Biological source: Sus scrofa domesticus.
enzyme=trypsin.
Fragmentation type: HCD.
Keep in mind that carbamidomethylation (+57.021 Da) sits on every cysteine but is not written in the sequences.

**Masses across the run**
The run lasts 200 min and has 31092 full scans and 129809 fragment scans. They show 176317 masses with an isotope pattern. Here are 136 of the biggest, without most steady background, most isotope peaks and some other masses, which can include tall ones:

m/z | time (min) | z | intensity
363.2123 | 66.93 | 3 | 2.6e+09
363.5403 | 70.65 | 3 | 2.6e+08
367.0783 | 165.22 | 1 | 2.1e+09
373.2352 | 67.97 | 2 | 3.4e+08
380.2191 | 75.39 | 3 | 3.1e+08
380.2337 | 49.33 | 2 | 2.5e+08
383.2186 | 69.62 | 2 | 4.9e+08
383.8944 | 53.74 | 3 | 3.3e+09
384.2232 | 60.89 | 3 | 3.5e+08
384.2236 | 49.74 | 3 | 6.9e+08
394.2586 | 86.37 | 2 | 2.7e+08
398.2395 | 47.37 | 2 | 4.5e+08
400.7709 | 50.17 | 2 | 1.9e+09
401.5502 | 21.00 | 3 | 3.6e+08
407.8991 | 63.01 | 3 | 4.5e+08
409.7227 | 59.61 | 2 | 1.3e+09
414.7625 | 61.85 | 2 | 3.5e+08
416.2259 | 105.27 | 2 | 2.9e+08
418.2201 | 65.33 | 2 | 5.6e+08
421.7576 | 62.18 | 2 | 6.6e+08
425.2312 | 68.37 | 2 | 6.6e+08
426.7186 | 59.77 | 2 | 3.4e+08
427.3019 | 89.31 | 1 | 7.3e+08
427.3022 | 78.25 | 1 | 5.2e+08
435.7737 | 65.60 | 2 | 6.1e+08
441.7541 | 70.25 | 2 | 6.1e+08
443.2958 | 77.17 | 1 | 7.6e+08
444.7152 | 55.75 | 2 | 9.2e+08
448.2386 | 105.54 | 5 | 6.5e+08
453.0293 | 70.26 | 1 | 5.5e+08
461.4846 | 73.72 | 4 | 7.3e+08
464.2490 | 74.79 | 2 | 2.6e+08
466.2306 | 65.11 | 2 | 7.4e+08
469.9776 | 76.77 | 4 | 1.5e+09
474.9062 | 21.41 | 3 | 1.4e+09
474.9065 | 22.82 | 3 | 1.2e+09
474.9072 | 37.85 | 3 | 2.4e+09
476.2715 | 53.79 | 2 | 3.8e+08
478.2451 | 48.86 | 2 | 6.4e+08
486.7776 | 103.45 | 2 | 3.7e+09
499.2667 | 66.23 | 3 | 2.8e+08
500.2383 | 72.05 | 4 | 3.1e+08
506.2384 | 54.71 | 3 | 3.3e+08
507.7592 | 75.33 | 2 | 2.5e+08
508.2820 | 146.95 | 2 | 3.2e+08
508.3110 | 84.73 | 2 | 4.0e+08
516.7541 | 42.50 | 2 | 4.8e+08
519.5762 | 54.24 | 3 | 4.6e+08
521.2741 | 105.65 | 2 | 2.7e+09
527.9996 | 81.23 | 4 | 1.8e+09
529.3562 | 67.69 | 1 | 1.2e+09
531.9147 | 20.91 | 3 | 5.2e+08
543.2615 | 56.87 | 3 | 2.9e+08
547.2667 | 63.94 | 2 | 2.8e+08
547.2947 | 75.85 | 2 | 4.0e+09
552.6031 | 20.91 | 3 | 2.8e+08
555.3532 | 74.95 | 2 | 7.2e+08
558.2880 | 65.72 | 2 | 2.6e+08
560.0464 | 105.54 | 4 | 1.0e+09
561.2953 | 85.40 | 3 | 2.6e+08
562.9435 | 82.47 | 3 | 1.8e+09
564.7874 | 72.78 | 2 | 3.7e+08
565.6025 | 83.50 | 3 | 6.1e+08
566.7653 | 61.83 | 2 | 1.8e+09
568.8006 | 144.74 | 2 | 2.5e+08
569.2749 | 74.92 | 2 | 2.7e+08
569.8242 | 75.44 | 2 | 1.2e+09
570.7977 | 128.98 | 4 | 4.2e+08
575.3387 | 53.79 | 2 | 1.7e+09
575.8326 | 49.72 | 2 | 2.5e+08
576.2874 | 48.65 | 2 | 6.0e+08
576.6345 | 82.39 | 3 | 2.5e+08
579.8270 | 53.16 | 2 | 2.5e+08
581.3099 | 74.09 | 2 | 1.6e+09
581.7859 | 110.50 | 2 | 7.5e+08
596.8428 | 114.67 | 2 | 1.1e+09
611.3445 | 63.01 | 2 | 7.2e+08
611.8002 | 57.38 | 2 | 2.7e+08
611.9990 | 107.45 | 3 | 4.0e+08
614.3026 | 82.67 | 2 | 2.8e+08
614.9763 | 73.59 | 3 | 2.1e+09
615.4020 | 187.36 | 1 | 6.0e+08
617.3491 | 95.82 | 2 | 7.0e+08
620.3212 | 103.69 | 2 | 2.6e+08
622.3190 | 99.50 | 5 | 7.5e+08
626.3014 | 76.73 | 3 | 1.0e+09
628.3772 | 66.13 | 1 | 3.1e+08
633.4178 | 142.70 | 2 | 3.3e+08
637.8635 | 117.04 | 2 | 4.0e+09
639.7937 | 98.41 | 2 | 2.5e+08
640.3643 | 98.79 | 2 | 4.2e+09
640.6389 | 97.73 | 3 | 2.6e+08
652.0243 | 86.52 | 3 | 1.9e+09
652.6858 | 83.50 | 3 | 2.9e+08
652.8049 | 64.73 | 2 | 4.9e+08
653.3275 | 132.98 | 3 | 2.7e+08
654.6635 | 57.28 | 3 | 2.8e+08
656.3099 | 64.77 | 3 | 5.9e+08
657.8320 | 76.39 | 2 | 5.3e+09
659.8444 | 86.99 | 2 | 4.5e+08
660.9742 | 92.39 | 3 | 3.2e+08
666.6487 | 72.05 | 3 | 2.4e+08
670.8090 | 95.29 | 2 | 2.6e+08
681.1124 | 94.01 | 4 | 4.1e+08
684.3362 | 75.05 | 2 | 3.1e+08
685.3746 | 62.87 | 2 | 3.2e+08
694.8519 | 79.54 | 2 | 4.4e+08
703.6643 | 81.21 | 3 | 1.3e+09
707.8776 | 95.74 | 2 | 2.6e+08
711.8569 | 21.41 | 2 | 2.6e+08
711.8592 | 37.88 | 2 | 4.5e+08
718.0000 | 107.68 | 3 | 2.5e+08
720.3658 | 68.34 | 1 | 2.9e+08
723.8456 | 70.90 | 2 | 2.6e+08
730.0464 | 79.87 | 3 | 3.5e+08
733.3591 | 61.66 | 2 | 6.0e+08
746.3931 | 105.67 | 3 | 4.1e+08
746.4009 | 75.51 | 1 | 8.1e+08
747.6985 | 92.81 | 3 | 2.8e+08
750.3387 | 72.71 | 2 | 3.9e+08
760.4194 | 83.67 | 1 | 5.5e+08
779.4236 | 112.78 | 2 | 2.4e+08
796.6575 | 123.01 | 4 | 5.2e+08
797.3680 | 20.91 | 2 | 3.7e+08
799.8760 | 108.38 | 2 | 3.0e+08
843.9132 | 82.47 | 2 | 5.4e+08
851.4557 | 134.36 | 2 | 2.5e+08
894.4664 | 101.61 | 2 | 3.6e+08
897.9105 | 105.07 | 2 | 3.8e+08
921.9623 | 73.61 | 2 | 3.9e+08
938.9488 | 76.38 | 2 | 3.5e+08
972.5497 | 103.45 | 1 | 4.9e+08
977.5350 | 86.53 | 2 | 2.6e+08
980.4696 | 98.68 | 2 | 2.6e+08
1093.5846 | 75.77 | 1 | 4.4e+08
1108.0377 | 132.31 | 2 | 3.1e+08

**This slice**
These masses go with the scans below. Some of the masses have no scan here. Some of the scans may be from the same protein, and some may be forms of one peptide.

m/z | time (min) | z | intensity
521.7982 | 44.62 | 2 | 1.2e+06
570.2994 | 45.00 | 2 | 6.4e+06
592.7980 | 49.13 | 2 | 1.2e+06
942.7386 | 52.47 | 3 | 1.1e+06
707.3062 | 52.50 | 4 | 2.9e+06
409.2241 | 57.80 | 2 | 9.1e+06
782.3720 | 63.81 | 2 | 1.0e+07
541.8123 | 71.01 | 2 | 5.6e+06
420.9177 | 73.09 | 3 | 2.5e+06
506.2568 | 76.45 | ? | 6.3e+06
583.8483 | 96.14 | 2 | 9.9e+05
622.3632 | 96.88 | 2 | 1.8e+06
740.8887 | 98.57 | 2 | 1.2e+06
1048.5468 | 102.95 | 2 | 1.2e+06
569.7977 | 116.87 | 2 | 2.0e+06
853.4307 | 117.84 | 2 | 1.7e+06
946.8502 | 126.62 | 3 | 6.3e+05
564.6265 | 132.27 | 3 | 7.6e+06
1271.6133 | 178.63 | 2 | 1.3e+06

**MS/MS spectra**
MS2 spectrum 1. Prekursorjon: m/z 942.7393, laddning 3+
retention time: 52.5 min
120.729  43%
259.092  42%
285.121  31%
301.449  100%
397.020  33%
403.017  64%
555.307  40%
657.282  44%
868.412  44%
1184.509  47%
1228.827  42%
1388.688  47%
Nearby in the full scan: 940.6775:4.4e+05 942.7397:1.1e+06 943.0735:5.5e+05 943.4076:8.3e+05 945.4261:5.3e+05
Candidate: RAAQQQEDQEEEEEEEDEQALHR
Posterior probability: 60%
Protein: Immunoglobulin binding protein 1 (IGBP1, A0A4X1VXZ5), if the peptide is right
Peaks accounted for:
1184.509,b10
657.282,b11(2+)
868.412,y7
555.307,b5

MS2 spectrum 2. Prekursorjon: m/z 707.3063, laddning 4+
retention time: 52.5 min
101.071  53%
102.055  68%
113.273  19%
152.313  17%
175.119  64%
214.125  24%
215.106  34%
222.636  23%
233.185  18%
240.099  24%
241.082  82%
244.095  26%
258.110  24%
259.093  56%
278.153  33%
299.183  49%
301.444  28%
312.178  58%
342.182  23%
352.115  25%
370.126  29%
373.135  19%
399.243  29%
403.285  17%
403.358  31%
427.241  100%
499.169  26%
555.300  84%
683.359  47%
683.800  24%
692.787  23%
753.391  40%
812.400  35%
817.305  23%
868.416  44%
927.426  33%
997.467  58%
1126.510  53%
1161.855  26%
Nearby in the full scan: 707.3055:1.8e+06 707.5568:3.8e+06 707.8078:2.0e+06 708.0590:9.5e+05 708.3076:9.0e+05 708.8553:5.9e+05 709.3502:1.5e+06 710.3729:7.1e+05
Candidate: RAAQQQEDQEEEEEEEDEQALHR
Posterior probability: 99%
Protein: Immunoglobulin binding protein 1 (IGBP1, A0A4X1VXZ5)
Peaks accounted for:
427.241,b4
555.300,b5
241.082,internal EE-18
102.055,imm. E
175.119,y1
997.467,y8
312.178,y2
259.093,internal EE
1126.510,y9
101.071,imm. Q
299.183,b3
683.359,b6
753.391,y6
812.400,b7
278.153,b5(2+)
927.426,b8
399.243,a4
258.110,internal QE
683.800,y11-18(2+)
214.125,b4(2+)
240.099,internal QE-18
342.182,b6(2+)
373.135,internal QED

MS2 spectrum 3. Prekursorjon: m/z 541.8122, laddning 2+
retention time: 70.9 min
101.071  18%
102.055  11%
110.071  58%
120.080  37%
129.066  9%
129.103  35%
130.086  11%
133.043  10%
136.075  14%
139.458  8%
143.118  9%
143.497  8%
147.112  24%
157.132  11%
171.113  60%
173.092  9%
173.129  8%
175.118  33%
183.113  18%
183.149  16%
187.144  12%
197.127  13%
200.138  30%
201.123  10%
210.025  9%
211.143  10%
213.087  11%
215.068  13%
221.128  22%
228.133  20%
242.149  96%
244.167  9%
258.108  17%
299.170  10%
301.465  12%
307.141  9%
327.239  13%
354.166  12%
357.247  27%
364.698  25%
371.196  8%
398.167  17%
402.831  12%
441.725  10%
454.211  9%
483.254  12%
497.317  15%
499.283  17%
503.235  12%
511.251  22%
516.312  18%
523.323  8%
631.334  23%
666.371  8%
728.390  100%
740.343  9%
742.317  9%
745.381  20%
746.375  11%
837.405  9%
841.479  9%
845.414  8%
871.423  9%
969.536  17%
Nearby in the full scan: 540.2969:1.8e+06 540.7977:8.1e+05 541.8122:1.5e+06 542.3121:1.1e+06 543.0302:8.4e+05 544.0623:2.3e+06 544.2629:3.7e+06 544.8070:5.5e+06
Candidate: LGALPDQGIAK
Posterior probability: 99%
Protein: Immunoglobulin binding protein 1 (IGBP1, A0A4X1VXZ5)
Peaks accounted for:
728.390,y7
242.149,b3
171.113,b2
129.103,y1-18
200.138,y2-18
364.698,y7(2+)
147.112,y1
631.334,y6
511.251,internal PDQGI
101.071,imm. Q
516.312,y5
398.167,internal PDQG
499.283,y5-17
969.536,y10
130.086,y1-17
201.123,y2-17
299.170,internal QGI
143.118,a2
841.479,y8

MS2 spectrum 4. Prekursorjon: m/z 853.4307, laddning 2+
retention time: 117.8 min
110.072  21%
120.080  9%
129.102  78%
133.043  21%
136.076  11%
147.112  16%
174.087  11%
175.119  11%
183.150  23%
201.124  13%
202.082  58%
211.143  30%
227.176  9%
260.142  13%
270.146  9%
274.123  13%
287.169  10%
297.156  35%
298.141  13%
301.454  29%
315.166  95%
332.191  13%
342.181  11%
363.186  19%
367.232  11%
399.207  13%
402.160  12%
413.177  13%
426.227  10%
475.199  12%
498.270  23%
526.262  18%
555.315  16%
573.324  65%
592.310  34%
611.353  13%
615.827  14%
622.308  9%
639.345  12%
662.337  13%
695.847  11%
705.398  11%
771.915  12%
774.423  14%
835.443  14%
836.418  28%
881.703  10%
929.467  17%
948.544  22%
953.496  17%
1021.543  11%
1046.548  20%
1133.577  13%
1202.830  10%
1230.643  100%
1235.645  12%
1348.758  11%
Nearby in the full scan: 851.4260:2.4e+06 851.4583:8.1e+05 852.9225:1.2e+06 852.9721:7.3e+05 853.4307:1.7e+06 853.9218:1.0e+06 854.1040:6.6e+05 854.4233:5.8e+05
Candidate: NSLCPSGGNIISNLMK at M+1
Posterior probability: 90%
Protein: Tetraspanin (CD81, A0A0B8RTU9)
Peaks accounted for:
1230.643,y12
315.166,b3
129.102,y1-18
202.082,b2
297.156,b3-18
592.310,y5
133.043,imm. C(cam)
1046.548,y10
526.262,internal PSGGNI
147.112,y1
615.827,y12(2+)
1133.577,y11
298.141,b3-17
413.177,internal PSGGN
260.142,y2-18
475.199,b4
695.847,y13(2+)
705.398,y6
174.087,a2
287.169,a3

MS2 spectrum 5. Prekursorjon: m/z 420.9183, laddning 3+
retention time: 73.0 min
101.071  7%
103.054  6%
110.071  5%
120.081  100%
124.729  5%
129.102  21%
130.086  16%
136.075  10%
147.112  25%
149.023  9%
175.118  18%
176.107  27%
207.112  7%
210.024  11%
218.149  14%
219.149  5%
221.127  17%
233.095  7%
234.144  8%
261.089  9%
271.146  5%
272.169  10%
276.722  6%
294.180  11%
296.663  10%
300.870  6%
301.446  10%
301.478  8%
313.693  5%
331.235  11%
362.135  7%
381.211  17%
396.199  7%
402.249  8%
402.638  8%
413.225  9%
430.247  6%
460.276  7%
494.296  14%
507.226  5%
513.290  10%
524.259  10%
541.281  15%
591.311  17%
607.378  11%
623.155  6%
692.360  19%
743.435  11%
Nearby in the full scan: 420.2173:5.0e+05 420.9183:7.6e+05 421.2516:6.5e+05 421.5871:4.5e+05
Candidate: QRQQILLSFK
Posterior probability: 99%
Protein: Annexin (A0A480XZU6)
Peaks accounted for:
120.081,imm. F
147.112,y1
129.102,y1-18
381.211,y3
130.086,y1-17
541.281,b4
494.296,y4
294.180,y2
607.378,y5
524.259,b4-17
513.290,a4
413.225,b3
101.071,a1
396.199,b3-17
271.146,b4(2+)

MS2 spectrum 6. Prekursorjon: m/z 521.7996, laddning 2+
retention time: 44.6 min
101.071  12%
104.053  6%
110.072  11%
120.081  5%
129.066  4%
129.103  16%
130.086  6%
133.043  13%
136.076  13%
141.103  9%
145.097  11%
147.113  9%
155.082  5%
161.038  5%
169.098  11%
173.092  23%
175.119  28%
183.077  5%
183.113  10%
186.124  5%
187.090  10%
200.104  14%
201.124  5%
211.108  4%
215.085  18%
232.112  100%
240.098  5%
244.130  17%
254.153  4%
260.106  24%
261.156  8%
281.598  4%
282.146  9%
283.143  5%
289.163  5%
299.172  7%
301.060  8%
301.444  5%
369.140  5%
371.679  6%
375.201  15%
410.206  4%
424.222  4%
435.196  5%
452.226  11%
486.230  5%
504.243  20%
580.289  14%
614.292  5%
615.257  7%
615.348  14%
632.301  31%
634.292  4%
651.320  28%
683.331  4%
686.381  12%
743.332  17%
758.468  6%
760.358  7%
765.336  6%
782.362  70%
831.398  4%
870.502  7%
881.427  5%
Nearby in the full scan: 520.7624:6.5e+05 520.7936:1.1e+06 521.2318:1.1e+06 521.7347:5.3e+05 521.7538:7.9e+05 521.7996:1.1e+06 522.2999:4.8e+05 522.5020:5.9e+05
Candidate: TAAIAPANVSK
Posterior probability: 90%
Protein: RALBP1 associated Eps domain containing 1 (REPS1, A0A4X1VM62)
Peaks accounted for:
173.092,b2
244.130,b3
129.103,y1-18
615.348,y6
686.381,y7
145.097,a2
147.113,y1
299.172,y6-18(2+)
870.502,y9
130.086,y1-17
155.082,b2-18
Likely co-fragmented peptide: CVMAQYNR, 2+, precursor 521.23. Ions: y1 175.119, b2 260.106, y2 289.163, y3 452.226, y5 651.320, y6 782.362, y7 881.427

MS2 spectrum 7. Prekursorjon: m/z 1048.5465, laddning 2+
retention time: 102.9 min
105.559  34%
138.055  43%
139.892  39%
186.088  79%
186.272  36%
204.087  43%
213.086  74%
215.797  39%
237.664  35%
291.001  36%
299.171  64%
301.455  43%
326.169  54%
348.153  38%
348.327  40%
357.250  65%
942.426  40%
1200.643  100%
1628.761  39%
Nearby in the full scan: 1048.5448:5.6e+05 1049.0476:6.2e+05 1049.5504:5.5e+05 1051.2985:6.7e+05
Candidate: NALPDIQGSPTTGGTSELPLK
Posterior probability: 60%
Protein: cAMP-dependent protein kinase inhibitor beta (PKIB, A0A8D0NSH2), if the peptide is right
Peaks accounted for:
1200.643,y12
186.088,b2
357.250,y3
299.171,b3
326.169,internal LPD

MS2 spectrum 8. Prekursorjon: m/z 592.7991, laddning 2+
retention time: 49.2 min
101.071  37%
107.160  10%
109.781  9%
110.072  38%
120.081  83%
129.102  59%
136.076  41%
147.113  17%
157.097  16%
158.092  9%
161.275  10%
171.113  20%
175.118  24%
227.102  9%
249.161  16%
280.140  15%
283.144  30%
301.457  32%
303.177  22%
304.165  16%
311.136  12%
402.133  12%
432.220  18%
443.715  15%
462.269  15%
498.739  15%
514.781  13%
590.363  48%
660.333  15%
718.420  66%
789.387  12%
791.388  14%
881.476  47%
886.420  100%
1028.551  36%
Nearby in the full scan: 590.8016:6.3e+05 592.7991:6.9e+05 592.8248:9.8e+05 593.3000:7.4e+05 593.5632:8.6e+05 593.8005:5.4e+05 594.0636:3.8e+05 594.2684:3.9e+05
Candidate: VAQPELDEQR
Posterior probability: 99%
Protein: DDRGK domain-containing protein 1 (DDRGK1, A0A8D0ZYH0)
Peaks accounted for:
886.420,y7
101.071,imm. Q
175.118,y1
303.177,y2
171.113,b2
432.220,y3
443.715,y7(2+)
498.739,y8-18(2+)
660.333,y5
789.387,y6
158.092,y1-17

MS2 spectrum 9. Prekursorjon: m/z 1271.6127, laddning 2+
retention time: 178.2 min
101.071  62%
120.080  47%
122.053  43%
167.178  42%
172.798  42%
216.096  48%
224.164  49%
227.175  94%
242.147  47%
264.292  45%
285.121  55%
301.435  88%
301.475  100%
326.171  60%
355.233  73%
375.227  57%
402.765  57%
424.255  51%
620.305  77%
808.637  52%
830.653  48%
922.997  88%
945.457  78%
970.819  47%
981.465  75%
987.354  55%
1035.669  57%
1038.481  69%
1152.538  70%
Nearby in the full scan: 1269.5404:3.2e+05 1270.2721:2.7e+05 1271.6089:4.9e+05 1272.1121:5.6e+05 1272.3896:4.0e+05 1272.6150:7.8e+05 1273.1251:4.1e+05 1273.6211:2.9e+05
Candidate: ILQSSPEVGYDAMLGDFVNMVEK
Posterior probability: 90%
Protein: 60 kDa heat shock protein, mitochondrial (F1SMZ7)
Peaks accounted for:
227.175,b2
620.305,y5
981.465,y8
355.233,b3
1038.481,y9
101.071,imm. Q
326.171,internal PEV
375.227,y3
424.255,b4-18
120.080,imm. F

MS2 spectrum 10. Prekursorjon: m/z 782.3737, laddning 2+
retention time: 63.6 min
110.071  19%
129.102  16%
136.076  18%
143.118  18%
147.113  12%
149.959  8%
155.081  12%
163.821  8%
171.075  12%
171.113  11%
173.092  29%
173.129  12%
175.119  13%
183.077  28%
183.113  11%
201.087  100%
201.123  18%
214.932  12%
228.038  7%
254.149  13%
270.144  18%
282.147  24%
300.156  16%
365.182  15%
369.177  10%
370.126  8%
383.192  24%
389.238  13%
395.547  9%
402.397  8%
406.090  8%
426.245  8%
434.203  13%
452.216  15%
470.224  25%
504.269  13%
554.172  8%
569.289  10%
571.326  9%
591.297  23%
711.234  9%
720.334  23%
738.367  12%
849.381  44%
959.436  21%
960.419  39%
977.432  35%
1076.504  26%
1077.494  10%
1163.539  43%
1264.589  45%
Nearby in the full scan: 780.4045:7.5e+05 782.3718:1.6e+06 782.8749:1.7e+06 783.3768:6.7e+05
Candidate: EAVTSVQEESDLEK
Posterior probability: 99%
Protein: Cytoplasmic dynein 1 intermediate chain 2 (A0A480J4T8)
Peaks accounted for:
201.087,b2
1264.589,y11
849.381,y7
1163.539,y10
960.419,y8-17
977.432,y8
173.092,a2
183.077,b2-18
1076.504,y9
470.224,b5-18
282.147,b3-18
383.192,b4-18
720.334,y6
591.297,y5
959.436,y8-18
143.118,internal AV-28
201.123,internal VT
300.156,b3
129.102,y1-18
504.269,y4
389.238,y3
147.113,y1
173.129,internal VT-28
183.113,internal VT-18
171.113,internal AV
569.289,b6-18

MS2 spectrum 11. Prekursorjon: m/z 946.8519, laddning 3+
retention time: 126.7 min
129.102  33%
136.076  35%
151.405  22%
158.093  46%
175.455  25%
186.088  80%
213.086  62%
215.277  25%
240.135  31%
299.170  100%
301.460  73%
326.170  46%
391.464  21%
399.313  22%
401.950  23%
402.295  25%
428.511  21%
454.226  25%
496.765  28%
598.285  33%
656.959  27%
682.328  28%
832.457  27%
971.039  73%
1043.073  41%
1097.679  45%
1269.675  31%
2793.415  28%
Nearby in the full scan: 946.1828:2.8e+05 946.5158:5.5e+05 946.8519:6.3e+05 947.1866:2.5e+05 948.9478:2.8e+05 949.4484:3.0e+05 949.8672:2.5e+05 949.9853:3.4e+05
Candidate: NALPDIQGSPTTGGTSELPLKLEALSVK at M+2
Posterior probability: 60%
Protein: cAMP-dependent protein kinase inhibitor beta (PKIB, A0A8D0NSH2), if the peptide is right
Peaks accounted for:
299.170,b3
186.088,b2
971.039,y19(2+)
158.093,a2
326.170,internal LPD
1097.679,y10
1043.073,y21(2+)
129.102,y1-18
1269.675,y25(2+)
454.226,internal PDIQ

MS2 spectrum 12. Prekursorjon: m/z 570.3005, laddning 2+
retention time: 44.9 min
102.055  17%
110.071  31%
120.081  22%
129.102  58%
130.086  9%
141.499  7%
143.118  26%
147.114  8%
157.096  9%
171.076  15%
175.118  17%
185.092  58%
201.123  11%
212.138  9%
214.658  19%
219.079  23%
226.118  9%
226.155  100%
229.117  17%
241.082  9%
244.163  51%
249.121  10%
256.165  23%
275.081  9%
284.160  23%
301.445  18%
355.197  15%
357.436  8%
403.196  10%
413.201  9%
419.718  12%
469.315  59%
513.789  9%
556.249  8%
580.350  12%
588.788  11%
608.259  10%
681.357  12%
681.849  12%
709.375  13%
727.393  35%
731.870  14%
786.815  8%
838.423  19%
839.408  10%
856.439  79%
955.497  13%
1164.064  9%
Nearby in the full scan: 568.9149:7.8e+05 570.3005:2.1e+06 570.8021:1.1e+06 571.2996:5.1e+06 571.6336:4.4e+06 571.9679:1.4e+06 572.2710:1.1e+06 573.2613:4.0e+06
Candidate: (ac)-AAVEEEPKPK
Posterior probability: 99%
Protein: Adenosine kinase (ADK, A0A4X1SPA3)
Peaks accounted for:
226.155,y2-18
856.439,y7
469.315,y4
129.102,y1-18
185.092,b2
244.163,y2
727.393,y6
284.160,b3
256.165,a3
838.423,y7-18
229.117,internal VE
102.055,imm. E
355.197,y6-18(2+)
709.375,y6-18
955.497,y8
580.350,y5-18
419.718,y7-18(2+)
201.123,internal VE-28
839.408,y7-17
157.096,a2
130.086,y1-17
413.201,b4
147.114,y1

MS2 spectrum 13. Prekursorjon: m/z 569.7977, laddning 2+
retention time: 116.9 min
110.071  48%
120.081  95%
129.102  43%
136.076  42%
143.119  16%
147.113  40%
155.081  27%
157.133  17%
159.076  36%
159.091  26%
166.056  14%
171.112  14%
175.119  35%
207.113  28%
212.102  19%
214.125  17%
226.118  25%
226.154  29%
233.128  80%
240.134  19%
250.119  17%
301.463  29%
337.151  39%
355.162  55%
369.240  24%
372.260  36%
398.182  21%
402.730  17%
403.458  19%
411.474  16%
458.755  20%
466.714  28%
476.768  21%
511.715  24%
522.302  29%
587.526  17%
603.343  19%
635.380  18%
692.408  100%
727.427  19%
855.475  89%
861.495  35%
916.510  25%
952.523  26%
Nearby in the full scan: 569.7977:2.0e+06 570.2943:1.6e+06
Candidate: DAPYGLSFIR
Posterior probability: 99%
Protein: BRCT domain-containing protein (A0A4X1VXF9)
Peaks accounted for:
692.408,y6
120.081,imm. F
855.475,y7
136.076,imm. Y
159.076,a2
175.119,y1
522.302,y4
952.523,y8
476.768,y8(2+)
635.380,y5

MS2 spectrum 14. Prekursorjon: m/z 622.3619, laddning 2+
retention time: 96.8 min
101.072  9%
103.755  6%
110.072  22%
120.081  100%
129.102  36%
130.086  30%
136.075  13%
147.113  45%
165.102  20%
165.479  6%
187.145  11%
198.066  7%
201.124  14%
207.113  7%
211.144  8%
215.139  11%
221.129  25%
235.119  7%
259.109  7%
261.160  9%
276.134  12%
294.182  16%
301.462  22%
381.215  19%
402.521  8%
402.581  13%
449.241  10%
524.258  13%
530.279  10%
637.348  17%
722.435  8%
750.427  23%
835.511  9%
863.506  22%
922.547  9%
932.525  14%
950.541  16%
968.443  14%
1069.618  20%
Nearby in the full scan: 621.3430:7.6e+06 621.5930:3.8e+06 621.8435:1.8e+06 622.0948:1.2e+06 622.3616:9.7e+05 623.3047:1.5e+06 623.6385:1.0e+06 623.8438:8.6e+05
Relative to scan 5, the neutral mass is about 17.02 Da lighter. The peaks in common include scan 5's y1, y2 and y3. Shifted by that mass: that scan's b4 to 524.258.
Candidate: (pyro)-QRQQILLSFK
Posterior probability: 99%
Protein: Annexin (A0A480XZU6)
Peaks accounted for:
120.081,imm. F
147.113,y1
129.102,y1-18
130.086,y1-17
750.427,b6
863.506,b7
381.215,y3
637.348,b5
294.182,y2
950.541,b8
932.525,b8-18
201.124,internal LS
524.258,b4
922.547,a8
101.072,imm. Q
835.511,a7
722.435,a6

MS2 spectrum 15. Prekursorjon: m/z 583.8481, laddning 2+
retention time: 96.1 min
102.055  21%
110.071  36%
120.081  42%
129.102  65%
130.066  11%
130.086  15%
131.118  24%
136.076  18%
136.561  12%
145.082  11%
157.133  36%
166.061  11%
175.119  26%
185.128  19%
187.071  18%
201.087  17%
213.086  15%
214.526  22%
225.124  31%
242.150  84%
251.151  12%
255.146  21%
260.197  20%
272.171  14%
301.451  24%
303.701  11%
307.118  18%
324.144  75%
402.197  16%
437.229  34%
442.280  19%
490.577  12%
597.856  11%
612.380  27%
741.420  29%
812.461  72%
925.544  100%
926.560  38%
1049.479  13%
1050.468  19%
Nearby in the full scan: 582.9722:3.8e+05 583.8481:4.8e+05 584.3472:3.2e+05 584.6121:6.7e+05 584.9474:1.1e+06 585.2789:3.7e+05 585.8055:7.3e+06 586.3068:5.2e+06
Candidate: LQIAEAVGLPR
Posterior probability: 99%
Protein: Glutamate carboxypeptidase 2 (FOLH1, O77564)
Peaks accounted for:
925.544,y9
242.150,b2
812.461,y8
225.124,b2-17
741.420,y7
612.380,y6
175.119,y1
255.146,y2-17
102.055,imm. E
442.280,y4
272.171,y2

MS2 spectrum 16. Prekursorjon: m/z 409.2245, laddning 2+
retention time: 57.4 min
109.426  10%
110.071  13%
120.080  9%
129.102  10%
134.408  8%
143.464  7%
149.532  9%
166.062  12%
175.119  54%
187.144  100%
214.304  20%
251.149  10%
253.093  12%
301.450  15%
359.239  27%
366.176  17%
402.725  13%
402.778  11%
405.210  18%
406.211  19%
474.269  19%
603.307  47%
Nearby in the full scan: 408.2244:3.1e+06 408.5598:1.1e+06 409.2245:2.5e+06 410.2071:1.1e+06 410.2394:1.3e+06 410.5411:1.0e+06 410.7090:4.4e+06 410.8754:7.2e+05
Candidate: TLEDAIR
Posterior probability: 95%
Protein: Annexin (A0A480XZU6)
Peaks accounted for:
187.144,a2
175.119,y1
603.307,y5
359.239,y3
474.269,y4

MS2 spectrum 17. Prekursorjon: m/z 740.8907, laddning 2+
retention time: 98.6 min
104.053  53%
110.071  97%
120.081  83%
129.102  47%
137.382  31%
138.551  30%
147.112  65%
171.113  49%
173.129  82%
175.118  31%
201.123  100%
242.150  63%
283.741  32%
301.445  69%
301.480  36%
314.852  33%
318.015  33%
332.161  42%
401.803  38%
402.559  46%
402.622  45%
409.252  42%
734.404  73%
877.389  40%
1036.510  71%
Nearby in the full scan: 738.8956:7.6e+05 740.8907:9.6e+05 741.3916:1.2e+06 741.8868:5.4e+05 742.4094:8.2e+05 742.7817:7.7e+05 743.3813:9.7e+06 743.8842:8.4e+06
Candidate: SLMINTSPVEVYK
Posterior probability: 99%
Protein: IQ motif containing GTPase activating protein 2 (IQGAP2, A0A8D2A983)
Peaks accounted for:
201.123,b2
173.129,a2
734.404,y6
1036.510,y9
147.112,y1
104.053,imm. M
129.102,y1-18
332.161,b3
409.252,y3

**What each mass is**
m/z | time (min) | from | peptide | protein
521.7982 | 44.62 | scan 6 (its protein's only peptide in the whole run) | TAAIAPANVSK | REPS1 (rests on one peptide)
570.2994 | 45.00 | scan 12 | (ac)-AAVEEEPKPK | ADK
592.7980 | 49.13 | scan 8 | VAQPELDEQR | DDRGK1
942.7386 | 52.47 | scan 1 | RAAQQQEDQEEEEEEEDEQALHR (uncertain) | IGBP1, if the peptide is right
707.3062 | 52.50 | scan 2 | RAAQQQEDQEEEEEEEDEQALHR | IGBP1
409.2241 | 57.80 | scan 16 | TLEDAIR | Annexin (A0A480XZU6)
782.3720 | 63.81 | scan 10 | EAVTSVQEESDLEK | Cytoplasmic dynein 1 intermediate chain 2 (A0A480J4T8)
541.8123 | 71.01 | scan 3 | LGALPDQGIAK | IGBP1
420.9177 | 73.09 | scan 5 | QRQQILLSFK | Annexin (A0A480XZU6)
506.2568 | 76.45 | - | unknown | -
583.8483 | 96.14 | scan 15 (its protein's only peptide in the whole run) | LQIAEAVGLPR | FOLH1 (rests on one peptide)
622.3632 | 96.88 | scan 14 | (pyro)-QRQQILLSFK | Annexin (A0A480XZU6)
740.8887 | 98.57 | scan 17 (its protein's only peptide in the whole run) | SLMINTSPVEVYK | IQGAP2 (rests on one peptide)
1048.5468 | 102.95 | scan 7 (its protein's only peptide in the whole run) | NALPDIQGSPTTGGTSELPLK (uncertain) | PKIB, if the peptide is right (rests on one peptide)
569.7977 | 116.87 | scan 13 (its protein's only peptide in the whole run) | DAPYGLSFIR | BRCT domain-containing protein (A0A4X1VXF9) (rests on one peptide)
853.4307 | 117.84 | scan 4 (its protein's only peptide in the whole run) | NSLCPSGGNIISNLMK at M+1 | CD81 (rests on one peptide)
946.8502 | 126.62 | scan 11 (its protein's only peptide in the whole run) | NALPDIQGSPTTGGTSELPLKLEALSVK at M+2 (uncertain) | PKIB, if the peptide is right (rests on one peptide)
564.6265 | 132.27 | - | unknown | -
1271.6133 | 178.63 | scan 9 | ILQSSPEVGYDAMLGDFVNMVEK | 60 kDa heat shock protein, mitochondrial (F1SMZ7)

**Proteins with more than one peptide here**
- Scans 2 and 3: 2 peptides of Immunoglobulin binding protein 1 (IGBP1, A0A4X1VXZ5). These scans cover residues 278-288 and 295-317 of its 339 residues. Scan 1 may belong here too.
- Scans 5, 14 and 16: 2 peptides of Annexin (A0A480XZU6). These scans cover residues 313-322 and 400-406 of its 584 residues.